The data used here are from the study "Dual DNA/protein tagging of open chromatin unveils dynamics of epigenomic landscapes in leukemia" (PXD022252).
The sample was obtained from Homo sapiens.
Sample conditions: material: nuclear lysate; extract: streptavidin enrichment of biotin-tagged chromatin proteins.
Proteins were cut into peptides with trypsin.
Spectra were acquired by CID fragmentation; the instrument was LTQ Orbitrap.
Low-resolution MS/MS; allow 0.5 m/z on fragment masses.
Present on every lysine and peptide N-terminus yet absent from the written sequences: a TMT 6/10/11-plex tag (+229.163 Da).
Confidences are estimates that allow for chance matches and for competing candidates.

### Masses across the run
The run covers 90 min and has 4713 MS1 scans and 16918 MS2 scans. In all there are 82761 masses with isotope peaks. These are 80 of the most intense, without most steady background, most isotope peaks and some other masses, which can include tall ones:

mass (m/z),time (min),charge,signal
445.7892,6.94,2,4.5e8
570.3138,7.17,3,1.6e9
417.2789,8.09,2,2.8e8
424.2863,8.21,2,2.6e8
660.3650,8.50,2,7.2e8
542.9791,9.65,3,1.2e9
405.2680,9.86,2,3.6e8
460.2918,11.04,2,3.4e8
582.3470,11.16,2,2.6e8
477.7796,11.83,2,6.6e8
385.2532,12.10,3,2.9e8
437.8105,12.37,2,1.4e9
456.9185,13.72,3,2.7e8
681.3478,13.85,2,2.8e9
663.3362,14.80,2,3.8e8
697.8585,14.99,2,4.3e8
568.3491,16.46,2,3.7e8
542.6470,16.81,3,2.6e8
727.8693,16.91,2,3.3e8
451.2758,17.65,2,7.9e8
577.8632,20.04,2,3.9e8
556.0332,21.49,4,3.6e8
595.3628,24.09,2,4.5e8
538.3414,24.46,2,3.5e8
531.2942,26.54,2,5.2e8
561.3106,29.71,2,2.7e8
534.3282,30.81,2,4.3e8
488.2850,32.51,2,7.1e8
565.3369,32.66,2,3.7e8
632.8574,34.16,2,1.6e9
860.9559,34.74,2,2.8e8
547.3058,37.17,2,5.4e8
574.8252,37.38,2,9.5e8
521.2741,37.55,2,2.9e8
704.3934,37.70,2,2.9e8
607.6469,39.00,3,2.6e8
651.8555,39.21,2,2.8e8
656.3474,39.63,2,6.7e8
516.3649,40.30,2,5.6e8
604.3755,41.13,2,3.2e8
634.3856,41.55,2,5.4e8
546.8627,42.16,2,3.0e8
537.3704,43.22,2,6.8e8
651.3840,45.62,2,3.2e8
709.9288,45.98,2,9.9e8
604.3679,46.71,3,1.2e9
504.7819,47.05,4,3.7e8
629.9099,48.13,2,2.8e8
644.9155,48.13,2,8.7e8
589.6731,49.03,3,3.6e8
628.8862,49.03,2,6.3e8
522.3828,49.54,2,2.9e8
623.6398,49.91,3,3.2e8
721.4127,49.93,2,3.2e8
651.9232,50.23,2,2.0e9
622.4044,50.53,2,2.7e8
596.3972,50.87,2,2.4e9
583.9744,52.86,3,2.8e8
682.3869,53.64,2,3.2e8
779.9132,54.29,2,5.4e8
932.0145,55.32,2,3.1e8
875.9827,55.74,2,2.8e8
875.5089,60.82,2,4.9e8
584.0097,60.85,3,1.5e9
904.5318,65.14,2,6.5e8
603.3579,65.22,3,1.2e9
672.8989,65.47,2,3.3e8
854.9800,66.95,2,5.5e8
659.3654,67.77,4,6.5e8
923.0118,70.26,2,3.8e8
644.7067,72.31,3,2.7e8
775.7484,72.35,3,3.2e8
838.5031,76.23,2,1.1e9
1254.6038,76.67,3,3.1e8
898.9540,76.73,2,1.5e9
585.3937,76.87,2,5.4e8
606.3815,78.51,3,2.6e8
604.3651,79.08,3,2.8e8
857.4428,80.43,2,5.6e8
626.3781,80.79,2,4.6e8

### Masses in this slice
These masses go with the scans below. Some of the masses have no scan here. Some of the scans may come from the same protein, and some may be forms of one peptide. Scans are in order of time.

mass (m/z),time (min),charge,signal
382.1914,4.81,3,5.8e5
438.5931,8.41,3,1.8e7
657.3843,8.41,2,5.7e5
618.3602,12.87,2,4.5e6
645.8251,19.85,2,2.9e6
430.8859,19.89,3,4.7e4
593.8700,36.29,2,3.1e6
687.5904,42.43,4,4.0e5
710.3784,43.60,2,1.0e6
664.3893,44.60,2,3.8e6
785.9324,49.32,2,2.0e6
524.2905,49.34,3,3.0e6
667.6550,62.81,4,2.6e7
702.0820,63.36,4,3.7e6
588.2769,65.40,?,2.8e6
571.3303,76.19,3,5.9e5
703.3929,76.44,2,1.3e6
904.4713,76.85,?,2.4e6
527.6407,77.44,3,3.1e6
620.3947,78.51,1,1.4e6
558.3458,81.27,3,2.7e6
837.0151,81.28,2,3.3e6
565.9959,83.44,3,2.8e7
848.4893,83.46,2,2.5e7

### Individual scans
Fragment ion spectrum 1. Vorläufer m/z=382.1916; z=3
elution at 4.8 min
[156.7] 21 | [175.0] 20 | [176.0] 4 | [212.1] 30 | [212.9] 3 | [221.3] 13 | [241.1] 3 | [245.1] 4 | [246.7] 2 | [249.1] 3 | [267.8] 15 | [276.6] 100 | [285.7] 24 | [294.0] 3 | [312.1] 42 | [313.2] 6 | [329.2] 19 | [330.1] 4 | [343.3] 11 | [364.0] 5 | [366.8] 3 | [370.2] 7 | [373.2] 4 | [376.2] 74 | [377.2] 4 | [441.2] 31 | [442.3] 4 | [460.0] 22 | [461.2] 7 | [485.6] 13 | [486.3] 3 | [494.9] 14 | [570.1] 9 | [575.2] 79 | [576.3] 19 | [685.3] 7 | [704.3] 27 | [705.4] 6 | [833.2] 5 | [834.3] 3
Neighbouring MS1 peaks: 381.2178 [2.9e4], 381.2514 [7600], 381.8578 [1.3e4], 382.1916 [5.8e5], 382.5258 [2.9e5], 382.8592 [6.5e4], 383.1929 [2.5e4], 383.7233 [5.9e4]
Fragment assignments: 175.0 is y1 +R; 312.1 is y2 +H; 156.7 is y2++; 441.2 is y3 +E; 221.3 is y3++; 570.1 is y4 +E; 285.7 is y4++; 685.3 is y5 +D; 343.3 is y5++; 329.2 is b1 +V; 460.0 is b2 +M; 575.2 is b3 +D; 704.3 is b4 +E; 833.2 is b5 +E; 485.6 is b6++ +H; 294.0 is y2-H2O; 276.6 is y4-H2O++; 376.2 is parent-H2O+++; 461.2 is b2 isotope; 576.3 is b3 isotope; 705.4 is b4 isotope; 834.3 is b5 isotope
First choice: VMDEEHR, probability 99%

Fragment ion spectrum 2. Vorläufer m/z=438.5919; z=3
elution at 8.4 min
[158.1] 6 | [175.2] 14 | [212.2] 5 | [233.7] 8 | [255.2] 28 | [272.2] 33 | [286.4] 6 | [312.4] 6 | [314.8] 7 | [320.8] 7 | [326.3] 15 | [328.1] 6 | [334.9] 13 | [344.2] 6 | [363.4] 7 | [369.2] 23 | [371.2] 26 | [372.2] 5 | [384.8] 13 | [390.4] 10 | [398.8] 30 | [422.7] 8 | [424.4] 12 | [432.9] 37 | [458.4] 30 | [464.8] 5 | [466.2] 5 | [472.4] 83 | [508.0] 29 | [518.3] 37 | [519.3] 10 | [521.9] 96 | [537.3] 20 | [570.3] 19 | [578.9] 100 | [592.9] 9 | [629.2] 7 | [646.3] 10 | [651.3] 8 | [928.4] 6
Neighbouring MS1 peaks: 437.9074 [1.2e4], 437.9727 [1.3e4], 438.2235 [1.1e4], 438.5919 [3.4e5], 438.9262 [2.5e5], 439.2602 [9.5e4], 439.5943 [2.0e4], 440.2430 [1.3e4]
Fragment assignments: 175.2 is y1 +R; 272.2 is y2 +P; 371.2 is y3 +V; 518.3 is y4 +F; 646.3 is y5 +Q; 928.4 is y8 +PAN; 464.8 is y8++; 334.9 is b4++; 398.8 is b5++ +Q; 472.4 is b6++ +F; 521.9 is b7++ +V; 570.3 is b8++ +P; 158.1 is y1-NH3; 629.2 is y5-NH3; 314.8 is y5-H2O++; 466.2 is b2-NH3; 537.3 is b3-NH3; 651.3 is b4-NH3; 432.9 is parent-H2O+++; 372.2 is y3 isotope; 519.3 is y4 isotope
First choice: RPANQFVPR, probability 99%

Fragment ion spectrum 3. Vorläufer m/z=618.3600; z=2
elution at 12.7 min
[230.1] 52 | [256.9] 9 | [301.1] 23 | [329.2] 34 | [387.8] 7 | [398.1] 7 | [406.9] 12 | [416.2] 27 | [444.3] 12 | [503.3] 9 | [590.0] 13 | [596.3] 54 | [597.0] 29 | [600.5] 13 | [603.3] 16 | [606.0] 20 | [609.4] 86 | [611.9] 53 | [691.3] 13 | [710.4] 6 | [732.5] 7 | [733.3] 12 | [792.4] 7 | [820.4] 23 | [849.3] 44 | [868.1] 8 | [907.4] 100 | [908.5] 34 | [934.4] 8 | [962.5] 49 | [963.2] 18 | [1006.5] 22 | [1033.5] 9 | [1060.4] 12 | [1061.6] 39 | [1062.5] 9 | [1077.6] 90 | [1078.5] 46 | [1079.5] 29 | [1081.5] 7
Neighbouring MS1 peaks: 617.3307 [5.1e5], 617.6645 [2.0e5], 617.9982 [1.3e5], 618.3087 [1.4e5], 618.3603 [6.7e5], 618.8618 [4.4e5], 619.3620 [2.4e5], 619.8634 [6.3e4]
Fragment assignments: 444.3 is y4; 733.3 is y7 +STT; 820.4 is y8 +S; 907.4 is y9 +S; 329.2 is b1 +V; 416.2 is b2 +S; 503.3 is b3 +S; 691.3 is b5 +ST; 792.4 is b6 +T; 849.3 is b7 +G; 962.5 is b8 +L; 1061.6 is b9 +V; 398.1 is b2-H2O; 301.1 is a1; 934.4 is a8; 609.4 is parent-H2O++; 908.5 is y9 isotope; 1062.5 is b9 isotope
First choice: VSSSTTGLVR, probability 99%

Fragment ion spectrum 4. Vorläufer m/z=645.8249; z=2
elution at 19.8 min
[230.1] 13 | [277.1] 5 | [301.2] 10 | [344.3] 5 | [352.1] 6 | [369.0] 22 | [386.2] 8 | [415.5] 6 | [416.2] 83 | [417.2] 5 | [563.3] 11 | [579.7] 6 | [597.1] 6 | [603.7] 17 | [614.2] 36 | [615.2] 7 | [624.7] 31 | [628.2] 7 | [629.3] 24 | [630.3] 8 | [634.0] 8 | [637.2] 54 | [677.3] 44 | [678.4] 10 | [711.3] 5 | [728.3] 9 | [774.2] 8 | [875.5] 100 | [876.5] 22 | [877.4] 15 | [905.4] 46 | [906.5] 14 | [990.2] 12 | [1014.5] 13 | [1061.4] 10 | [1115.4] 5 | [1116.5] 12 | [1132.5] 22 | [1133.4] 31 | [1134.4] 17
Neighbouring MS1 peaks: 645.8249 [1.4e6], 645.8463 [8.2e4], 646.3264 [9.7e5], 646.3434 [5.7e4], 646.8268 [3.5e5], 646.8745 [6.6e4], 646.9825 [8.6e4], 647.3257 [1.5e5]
Fragment assignments: 386.2 is y3 +PNR; 614.2 is y5 +PM; 728.3 is y6 +N; 875.5 is y7 +F; 301.2 is b1 +A; 416.2 is b2 +D; 563.3 is b3 +F; 677.3 is b4 +N; 774.2 is b5 +P; 905.4 is b6 +M; 1116.5 is b8 +PN; 369.0 is y3-NH3; 597.1 is y5-NH3; 711.3 is y6-NH3; 637.2 is parent-H2O++; 417.2 is b2 isotope; 615.2 is y5 isotope; 678.4 is b4 isotope; 876.5 is y7 isotope; 906.5 is b6 isotope
First choice: ADFNPMPNR, probability 99%

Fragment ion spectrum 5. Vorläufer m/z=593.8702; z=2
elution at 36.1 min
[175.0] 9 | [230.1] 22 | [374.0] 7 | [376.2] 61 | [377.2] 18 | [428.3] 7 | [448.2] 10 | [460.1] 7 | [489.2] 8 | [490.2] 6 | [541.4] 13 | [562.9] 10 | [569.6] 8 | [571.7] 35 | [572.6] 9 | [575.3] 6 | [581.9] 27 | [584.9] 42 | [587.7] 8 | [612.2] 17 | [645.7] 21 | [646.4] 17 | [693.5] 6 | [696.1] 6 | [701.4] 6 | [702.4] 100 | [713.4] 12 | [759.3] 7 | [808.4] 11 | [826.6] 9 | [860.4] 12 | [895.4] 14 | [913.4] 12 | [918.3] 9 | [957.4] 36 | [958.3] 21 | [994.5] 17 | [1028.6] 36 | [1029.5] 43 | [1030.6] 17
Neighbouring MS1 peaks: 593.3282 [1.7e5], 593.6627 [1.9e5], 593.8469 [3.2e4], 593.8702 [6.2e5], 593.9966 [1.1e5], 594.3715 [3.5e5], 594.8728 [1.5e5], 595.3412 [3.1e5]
Fragment assignments: 175.0 is y1 +R; 575.3 is y5; 759.3 is y7 +LA; 860.4 is y8 +T; 428.3 is b2 +PT; 541.4 is b3 +L; 612.2 is b4 +A; 713.4 is b5 +T; 826.6 is b6 +L; 913.4 is b7 +S; 808.4 is b6-H2O; 895.4 is b7-H2O; 994.5 is b8-H2O; 584.9 is parent-H2O++
First choice: PTLATLSVR, probability 99%

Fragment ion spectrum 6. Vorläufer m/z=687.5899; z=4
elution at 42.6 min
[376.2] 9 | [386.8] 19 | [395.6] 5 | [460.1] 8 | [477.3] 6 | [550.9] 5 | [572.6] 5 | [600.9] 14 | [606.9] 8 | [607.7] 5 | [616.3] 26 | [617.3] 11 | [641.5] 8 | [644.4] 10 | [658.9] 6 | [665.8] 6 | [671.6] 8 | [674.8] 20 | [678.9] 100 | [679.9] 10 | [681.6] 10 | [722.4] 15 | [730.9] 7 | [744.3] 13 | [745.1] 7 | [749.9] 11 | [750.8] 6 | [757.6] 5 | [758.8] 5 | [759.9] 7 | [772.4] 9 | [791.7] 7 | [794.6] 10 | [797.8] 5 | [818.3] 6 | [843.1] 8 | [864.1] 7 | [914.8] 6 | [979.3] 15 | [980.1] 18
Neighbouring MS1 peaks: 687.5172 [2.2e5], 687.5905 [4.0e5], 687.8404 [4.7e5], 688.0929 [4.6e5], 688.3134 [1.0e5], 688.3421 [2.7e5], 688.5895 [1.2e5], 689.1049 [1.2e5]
Fragment assignments: 376.2 is y1 +K; 477.3 is y2 +T; 600.9 is y9++; 644.4 is y10++ +S; 794.6 is y13++ +AQT; 818.3 is b5; 616.3 is b9++; 730.9 is b11++ +QT; 979.3 is b16++; 772.4 is y5-H2O; 749.9 is y12-H2O++
First choice: VEMDNLDNAQTSGIE(-h2o)EPSETK, probability 30%; alternatively VEMDNLDNAQTS(-h2o)GIEEPSETK, probability 25%; alternatively VEMDNLDNAQTSGIEEPS(-h2o)ETK, probability 15%; alternatively VEMDNLDNAQTSGIEEPSE(-h2o)TK, probability 10%

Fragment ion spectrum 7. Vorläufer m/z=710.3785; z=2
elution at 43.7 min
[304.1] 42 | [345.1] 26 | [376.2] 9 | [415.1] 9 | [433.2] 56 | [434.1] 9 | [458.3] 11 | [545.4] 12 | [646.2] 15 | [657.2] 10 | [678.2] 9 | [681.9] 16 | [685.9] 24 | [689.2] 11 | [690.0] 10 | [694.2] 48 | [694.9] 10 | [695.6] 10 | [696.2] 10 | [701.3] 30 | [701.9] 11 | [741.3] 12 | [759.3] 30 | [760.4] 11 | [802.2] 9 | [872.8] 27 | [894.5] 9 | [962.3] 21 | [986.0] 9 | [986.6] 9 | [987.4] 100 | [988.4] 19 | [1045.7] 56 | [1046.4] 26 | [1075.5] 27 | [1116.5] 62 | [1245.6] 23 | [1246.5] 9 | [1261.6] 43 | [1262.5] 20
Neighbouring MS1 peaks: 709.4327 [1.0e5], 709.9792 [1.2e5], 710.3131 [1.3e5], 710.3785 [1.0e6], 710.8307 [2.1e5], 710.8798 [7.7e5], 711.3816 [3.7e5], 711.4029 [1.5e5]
Fragment assignments: 304.1 is y2 +ER; 433.2 is y3 +E; 962.3 is y8; 1075.5 is y9 +I; 345.1 is b1 +D; 458.3 is b2 +I; 545.4 is b3 +S; 646.2 is b4 +T; 759.3 is b5 +I; 987.4 is b7 +LD; 1116.5 is b8 +E; 1245.6 is b9 +E; 415.1 is y3-H2O; 741.3 is b5-H2O; 701.3 is parent-H2O++; 434.1 is y3 isotope; 760.4 is b5 isotope; 988.4 is b7 isotope; 1246.5 is b9 isotope
First choice: DISTILDEER, probability 99%

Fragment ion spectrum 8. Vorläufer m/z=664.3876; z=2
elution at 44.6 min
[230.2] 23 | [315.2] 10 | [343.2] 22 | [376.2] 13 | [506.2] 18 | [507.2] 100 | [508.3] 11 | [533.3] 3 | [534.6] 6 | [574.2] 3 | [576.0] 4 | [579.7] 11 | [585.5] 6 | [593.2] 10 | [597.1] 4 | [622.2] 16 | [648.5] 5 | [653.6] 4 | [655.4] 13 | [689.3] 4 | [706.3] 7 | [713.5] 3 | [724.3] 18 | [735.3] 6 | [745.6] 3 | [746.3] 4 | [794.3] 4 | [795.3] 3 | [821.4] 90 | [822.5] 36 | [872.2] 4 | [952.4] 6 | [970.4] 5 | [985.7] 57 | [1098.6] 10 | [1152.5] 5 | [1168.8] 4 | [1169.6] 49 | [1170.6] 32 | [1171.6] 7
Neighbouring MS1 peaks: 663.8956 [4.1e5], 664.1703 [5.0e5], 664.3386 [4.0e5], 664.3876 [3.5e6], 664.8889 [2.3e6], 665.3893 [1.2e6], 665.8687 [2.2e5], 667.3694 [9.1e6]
Fragment assignments: 376.2 is y1 +K; 507.2 is y2 +M; 622.2 is y3 +D; 735.3 is y4 +L; 343.2 is b1 +I; 506.2 is b2 +Y; 593.2 is b3 +S; 706.3 is b4 +L; 821.4 is b5 +D; 952.4 is b6 +M; 689.3 is b4-NH3; 315.2 is a1; 655.4 is parent-H2O++; 508.3 is y2 isotope; 822.5 is b5 isotope
First choice: IYSLDMK, probability 99%

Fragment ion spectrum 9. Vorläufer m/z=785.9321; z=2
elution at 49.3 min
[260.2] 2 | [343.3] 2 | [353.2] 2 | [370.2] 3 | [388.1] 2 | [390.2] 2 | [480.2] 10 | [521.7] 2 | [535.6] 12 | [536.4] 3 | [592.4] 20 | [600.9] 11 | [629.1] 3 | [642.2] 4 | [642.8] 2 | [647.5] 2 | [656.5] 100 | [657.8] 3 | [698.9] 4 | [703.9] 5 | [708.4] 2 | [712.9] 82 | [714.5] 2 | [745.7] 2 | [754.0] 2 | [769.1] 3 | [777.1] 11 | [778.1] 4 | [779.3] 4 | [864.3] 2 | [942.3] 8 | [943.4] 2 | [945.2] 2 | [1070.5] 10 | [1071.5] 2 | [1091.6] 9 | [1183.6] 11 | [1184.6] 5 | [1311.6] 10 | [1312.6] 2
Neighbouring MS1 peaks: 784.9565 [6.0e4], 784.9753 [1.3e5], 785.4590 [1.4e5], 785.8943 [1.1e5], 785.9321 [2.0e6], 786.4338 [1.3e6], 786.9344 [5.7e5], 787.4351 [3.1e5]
Fragment assignments: 260.2 is y2 +LQ; 388.1 is y3 +Q; 629.1 is y5 +QL; 1091.6 is y9; 480.2 is b2 +IH; 708.4 is b4 +PM; 942.3 is b6 +AY; 1070.5 is b7 +Q; 535.6 is b7++; 1183.6 is b8 +L; 592.4 is b8++; 1311.6 is b9 +Q; 656.5 is b9++; 712.9 is b10++ +L; 370.2 is y3-H2O; 777.1 is parent-H2O++; 943.4 is b6 isotope; 1071.5 is b7 isotope; 1184.6 is b8 isotope; 1312.6 is b9 isotope
First choice: IHPMAYQLQLQ, probability 99%

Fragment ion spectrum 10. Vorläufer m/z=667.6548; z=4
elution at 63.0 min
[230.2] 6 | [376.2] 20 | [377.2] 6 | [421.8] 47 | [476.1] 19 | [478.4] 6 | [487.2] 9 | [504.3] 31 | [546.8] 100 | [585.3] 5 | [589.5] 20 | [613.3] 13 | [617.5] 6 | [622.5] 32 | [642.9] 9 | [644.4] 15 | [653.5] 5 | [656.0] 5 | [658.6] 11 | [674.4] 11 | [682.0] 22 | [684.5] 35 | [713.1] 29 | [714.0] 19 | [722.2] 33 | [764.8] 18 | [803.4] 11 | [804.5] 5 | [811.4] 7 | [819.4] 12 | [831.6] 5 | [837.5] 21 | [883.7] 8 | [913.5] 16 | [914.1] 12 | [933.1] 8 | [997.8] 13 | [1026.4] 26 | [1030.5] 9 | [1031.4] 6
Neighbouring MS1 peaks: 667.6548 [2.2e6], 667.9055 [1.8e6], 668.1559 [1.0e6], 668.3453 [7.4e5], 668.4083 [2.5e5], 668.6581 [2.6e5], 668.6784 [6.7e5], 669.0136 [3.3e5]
Fragment assignments: 376.2 is y1 +K; 504.3 is y2 +Q; 617.5 is y3 +I; 674.4 is y4 +G; 803.4 is y5 +E; 1030.5 is y7 +QV; 913.5 is y12++; 421.8 is b5++; 478.4 is b6++ +L; 476.1 is b8+++ +LK; 819.4 is b10++ +PD; 546.8 is b10+++; 883.7 is b11++ +Q; 589.5 is b11+++; 933.1 is b12++ +V; 997.8 is b13++ +E; 1026.4 is b14++ +G; 684.5 is b14+++; 722.2 is b15+++ +I; 764.8 is b16+++ +Q; 487.2 is a2 or y2-NH3; 377.2 is y1 isotope; 804.5 is y5 isotope; 1031.4 is y7 isotope
First choice: REVIDLLKPDQVEGIQK, probability 99%

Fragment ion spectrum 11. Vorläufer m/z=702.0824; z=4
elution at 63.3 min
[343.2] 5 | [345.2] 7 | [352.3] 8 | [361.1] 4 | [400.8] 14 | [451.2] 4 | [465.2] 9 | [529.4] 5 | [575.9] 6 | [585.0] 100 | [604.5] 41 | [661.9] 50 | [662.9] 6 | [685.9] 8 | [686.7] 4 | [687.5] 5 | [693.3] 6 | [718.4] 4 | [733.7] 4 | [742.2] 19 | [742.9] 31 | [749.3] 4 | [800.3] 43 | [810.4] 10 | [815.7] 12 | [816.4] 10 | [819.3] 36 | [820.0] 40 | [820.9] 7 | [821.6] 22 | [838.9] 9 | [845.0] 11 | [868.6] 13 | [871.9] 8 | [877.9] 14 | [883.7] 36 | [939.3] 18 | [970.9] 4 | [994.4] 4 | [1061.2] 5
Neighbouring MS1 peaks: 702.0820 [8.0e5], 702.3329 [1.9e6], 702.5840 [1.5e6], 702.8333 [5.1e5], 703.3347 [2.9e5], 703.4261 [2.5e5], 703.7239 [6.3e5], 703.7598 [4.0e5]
Fragment assignments: 361.1 is y3 +SVR; 585.0 is y10++; 685.9 is y12++ +SD; 742.2 is y13++ +L; 939.3 is y16++ +YDD; 1061.2 is y18++ +DE; 345.2 is b1 +D; 529.4 is b3 +AL; 400.8 is b5++ +RD; 465.2 is b6++ +E; 604.5 is b8++ +YD; 661.9 is b9++ +D; 718.4 is b10++ +L; 819.3 is b12++ +SD; 810.4 is b12-H2O++; 800.3 is y14++ or b5
First choice: DALRDEYDDLSDLNAVQMESVR, carrying a sodium ion in place of a proton (+21.982 Da) at an undetermined site, probability 40%

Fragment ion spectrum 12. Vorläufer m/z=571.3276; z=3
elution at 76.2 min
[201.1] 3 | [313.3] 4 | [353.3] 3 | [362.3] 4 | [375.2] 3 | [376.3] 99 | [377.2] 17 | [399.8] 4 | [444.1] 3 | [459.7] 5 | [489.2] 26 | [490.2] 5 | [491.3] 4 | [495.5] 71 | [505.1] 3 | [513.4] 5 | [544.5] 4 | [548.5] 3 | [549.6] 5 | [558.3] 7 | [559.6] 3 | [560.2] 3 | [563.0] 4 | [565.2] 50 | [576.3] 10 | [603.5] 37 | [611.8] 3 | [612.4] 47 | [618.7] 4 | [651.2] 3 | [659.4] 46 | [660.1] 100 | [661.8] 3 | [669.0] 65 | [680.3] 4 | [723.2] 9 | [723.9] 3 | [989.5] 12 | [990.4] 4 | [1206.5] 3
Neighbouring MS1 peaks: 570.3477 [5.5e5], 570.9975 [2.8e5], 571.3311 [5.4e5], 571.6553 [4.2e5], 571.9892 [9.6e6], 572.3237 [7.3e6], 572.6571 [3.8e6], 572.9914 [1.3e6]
Fragment assignments: 376.3 is y1 +K; 489.2 is y2 +L; 576.3 is y3 +S; 723.2 is y4 +F; 362.3 is y4++; 459.7 is b6++; 989.5 is b7 +A; 495.5 is b7++; 612.4 is b9++ +FS; 669.0 is b10++ +L; 558.3 is y3-H2O; 603.5 is b9-H2O++; 565.2 is parent-H2O+++; 377.2 is y1 isotope; 490.2 is y2 isotope; 990.4 is b7 isotope
First choice: DM(ox)LLAEAFSLK, probability 90%

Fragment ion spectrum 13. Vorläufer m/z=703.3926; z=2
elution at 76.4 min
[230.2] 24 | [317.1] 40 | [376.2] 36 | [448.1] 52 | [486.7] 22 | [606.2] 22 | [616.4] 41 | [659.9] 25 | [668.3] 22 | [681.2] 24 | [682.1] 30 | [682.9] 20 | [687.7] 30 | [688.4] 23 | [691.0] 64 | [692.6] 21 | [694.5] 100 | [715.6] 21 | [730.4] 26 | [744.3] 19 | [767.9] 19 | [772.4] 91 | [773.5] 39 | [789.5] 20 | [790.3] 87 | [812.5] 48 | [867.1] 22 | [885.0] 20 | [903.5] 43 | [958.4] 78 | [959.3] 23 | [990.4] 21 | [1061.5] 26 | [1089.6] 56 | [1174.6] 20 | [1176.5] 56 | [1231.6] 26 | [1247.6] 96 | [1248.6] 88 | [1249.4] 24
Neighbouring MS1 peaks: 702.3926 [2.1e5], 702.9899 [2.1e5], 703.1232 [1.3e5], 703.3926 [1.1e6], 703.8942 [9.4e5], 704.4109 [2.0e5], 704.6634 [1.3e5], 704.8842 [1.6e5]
Fragment assignments: 616.4 is y6; 715.6 is y7 +V; 772.4 is y8 +G; 958.4 is y9 +W; 1089.6 is y10 +M; 317.1 is b1 +S; 448.1 is b2 +M; 790.3 is b5 +WGV; 903.5 is b6 +L; 990.4 is b7 +S; 1061.5 is b8 +A; 1174.6 is b9 +L; 1231.6 is b10 +G; 606.2 is a3; 694.5 is parent-H2O++; 773.5 is y8 isotope; 959.3 is y9 isotope
First choice: SMWGVLSALGR, probability 99%

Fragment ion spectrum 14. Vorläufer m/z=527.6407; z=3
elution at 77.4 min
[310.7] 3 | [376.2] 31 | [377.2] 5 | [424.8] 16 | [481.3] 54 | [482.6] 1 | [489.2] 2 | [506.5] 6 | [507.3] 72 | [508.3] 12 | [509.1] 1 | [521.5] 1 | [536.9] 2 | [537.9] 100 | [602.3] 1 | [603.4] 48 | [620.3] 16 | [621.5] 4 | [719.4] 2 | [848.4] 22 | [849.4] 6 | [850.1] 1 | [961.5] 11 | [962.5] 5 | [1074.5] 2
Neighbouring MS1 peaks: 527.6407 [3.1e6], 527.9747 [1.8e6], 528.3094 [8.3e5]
Fragment assignments: 376.2 is y1 +K; 507.3 is y2 +M; 620.3 is y3 +L; 310.7 is y3++; 719.4 is b4; 848.4 is b5 +E; 424.8 is b5++; 961.5 is b6 +L; 481.3 is b6++; 1074.5 is b7 +L; 537.9 is b7++; 603.4 is b8++ +M; 377.2 is y1 isotope; 508.3 is y2 isotope; 621.5 is y3 isotope; 849.4 is b5 isotope; 962.5 is b6 isotope
First choice: VDFQELLMK, probability 99%

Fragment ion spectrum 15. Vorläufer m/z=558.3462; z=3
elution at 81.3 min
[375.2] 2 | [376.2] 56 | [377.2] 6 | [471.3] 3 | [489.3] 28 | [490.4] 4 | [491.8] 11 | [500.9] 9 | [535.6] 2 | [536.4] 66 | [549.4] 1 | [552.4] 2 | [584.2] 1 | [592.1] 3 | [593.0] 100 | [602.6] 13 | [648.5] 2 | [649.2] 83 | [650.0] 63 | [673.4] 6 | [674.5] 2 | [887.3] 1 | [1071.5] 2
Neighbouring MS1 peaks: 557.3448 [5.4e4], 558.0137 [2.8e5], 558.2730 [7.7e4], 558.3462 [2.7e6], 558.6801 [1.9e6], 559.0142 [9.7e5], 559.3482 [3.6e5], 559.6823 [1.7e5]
Fragment assignments: 376.2 is y1 +K; 489.3 is y2 +L; 602.6 is y3 +L; 673.4 is y4 +A; 887.3 is b6; 500.9 is b7++ +L; 1071.5 is b8 +A; 536.4 is b8++; 593.0 is b9++ +L; 649.2 is b10++ +L; 471.3 is y2-H2O; 592.1 is y9-H2O++; 491.8 is b7-H2O++; 377.2 is y1 isotope; 490.4 is y2 isotope; 674.5 is y4 isotope
First choice: NELAETLALLK, probability 99%

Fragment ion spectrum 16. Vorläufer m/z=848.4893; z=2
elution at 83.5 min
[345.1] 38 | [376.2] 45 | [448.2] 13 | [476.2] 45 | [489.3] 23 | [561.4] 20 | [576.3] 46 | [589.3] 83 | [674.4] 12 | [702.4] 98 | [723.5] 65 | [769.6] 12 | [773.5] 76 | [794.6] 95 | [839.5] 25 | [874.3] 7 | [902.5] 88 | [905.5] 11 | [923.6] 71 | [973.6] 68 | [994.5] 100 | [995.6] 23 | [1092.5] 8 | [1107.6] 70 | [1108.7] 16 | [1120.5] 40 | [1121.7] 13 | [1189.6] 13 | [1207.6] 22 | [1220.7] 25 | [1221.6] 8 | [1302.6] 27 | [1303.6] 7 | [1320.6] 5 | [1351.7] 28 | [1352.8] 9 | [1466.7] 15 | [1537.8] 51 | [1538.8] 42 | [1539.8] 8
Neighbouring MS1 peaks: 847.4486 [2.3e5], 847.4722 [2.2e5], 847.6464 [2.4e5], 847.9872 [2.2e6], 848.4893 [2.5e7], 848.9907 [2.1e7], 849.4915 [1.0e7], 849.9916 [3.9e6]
Relative to scan 12, this peptide measures about 16.00 Da lighter. Shared peaks include that scan's y1, y2, y3 and y4.
Fragment assignments: 376.2 is y1 +K; 489.3 is y2 +L; 576.3 is y3 +S; 723.5 is y4 +F; 794.6 is y5 +A; 923.6 is y6 +E; 994.5 is y7 +A; 1107.6 is y8 +L; 1220.7 is y9 +L; 1351.7 is y10 +M; 345.1 is b1 +D; 476.2 is b2 +M; 589.3 is b3 +L; 702.4 is b4 +L; 773.5 is b5 +A; 902.5 is b6 +E; 1120.5 is b8 +AF; 1207.6 is b9 +S; 1320.6 is b10 +L; 905.5 is y6-H2O; 1189.6 is b9-H2O; 1302.6 is b10-H2O; 448.2 is a2; 561.4 is a3; 674.4 is a4; 874.3 is a6; 1092.5 is a8; 839.5 is parent-H2O++; 995.6 is y7 isotope; 1108.7 is y8 isotope; 1221.6 is y9 isotope; 1352.8 is y10 isotope
First choice: DMLLAEAFSLK, probability 99%

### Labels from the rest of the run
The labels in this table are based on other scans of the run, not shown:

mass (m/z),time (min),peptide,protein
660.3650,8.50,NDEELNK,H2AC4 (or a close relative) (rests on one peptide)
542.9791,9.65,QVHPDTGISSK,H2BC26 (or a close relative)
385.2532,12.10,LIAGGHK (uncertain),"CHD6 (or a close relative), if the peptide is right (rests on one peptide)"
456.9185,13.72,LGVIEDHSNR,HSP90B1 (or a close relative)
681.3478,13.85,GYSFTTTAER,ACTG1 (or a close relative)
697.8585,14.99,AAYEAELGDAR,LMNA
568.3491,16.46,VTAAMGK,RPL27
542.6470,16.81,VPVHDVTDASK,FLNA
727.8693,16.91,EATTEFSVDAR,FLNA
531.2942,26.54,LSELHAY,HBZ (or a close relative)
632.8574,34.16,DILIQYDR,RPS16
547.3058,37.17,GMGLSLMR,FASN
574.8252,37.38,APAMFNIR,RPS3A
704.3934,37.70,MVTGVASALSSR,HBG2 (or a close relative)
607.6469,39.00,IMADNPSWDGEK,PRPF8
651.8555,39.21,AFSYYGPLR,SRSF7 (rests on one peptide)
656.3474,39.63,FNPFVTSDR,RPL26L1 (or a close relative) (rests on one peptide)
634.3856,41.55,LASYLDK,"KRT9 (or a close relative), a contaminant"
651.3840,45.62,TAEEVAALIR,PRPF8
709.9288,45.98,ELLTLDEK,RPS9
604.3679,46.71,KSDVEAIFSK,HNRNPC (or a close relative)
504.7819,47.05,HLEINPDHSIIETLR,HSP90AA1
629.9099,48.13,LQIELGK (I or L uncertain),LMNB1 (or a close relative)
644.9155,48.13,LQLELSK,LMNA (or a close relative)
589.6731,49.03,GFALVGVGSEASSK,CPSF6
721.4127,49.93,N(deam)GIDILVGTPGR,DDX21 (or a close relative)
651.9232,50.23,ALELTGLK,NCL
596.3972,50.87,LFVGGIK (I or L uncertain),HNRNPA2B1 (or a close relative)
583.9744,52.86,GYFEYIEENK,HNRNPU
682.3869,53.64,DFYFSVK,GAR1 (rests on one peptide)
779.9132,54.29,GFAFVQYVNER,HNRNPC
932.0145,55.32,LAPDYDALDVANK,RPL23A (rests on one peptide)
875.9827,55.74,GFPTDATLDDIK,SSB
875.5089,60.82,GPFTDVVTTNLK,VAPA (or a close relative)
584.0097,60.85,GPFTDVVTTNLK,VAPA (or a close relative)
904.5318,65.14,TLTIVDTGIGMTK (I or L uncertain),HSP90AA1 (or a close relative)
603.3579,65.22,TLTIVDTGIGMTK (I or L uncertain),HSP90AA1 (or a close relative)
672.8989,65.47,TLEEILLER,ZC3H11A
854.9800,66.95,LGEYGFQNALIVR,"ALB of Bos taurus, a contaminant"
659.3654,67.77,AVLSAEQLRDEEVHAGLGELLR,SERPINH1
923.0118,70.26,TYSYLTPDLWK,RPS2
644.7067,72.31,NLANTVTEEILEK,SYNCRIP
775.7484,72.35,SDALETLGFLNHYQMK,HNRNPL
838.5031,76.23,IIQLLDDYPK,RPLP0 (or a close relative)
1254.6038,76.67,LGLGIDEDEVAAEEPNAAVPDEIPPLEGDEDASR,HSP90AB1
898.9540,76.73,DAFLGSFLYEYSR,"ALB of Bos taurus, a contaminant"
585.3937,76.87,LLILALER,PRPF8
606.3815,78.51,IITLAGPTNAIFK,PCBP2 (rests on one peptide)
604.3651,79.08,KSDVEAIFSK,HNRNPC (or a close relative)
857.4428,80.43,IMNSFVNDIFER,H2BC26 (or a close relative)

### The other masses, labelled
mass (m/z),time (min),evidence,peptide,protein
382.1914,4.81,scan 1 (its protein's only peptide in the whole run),VMDEEHR,WDR46 (rests on one peptide)
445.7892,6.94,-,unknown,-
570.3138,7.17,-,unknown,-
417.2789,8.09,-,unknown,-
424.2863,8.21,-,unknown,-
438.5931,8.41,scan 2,RPANQFVPR,CSNK2B
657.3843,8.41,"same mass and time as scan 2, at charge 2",RPANQFVPR,CSNK2B
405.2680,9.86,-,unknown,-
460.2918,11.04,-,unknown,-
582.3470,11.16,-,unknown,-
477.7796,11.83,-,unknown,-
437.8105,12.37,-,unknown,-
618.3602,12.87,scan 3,VSSSTTGLVR,CABIN1
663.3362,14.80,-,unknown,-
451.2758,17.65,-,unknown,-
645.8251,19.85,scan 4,ADFNPMPNR,NISCH
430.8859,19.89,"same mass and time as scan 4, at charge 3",ADFNPMPNR,NISCH
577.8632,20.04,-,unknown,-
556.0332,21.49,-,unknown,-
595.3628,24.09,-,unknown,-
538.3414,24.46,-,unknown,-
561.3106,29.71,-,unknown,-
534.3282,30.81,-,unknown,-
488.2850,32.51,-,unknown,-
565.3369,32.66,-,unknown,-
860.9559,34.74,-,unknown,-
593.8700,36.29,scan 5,PTLATLSVR,NISCH
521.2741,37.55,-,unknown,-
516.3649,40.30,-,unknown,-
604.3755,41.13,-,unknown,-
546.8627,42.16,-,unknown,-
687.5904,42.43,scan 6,VEMDNLDNAQTSGIE(-h2o)EPSETK (only a guess),"RSF1, if the peptide is right"
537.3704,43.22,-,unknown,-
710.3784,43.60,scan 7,DISTILDEER,RSF1
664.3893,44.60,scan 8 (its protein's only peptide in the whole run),IYSLDMK,GLB1L2 (rests on one peptide)
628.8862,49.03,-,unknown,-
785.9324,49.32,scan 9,IHPMAYQLQLQ,CSNK2B
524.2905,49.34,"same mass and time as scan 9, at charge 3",IHPMAYQLQLQ,CSNK2B
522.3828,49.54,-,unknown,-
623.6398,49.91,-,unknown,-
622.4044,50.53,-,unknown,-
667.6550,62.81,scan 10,REVIDLLKPDQVEGIQK,KTN1
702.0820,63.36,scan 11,"DALRDEYDDLSDLNAVQMESVR, carrying a sodium ion in place of a proton (+21.982 Da) at an undetermined site (only a guess)","PGRMC2, if the peptide is right"
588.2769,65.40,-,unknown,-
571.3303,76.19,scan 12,DM(ox)LLAEAFSLK,MYO18A
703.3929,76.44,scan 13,SMWGVLSALGR,TFAM
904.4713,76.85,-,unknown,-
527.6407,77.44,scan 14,VDFQELLMK,CABIN1
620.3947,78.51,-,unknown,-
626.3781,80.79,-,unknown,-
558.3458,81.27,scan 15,NELAETLALLK,RSF1
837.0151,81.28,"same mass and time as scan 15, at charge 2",NELAETLALLK,RSF1
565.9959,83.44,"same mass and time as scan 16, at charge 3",DMLLAEAFSLK,MYO18A
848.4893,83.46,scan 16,DMLLAEAFSLK,MYO18A

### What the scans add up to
- Scans 2 and 9: 2 peptides of Casein kinase II subunit beta (CSNK2B, P67870). These scans cover residues 178-186 and 192-202 of its 215 residues.
- Scans 3 and 14: 2 peptides of Calcineurin-binding protein cabin-1 (CABIN1, Q9Y6J0). These scans cover residues 408-416 and 809-818 of its 2220 residues.
- Scans 4 and 5: 2 peptides of Nischarin (NISCH, Q9Y2I1). These scans cover residues 240-248 and 922-930 of its 1504 residues.
- Scans 7 and 15: 2 peptides of Remodeling and spacing factor 1 (RSF1, Q96T23). These scans cover residues 196-206 and 1062-1071 of its 1441 residues. Scan 6 may belong here too.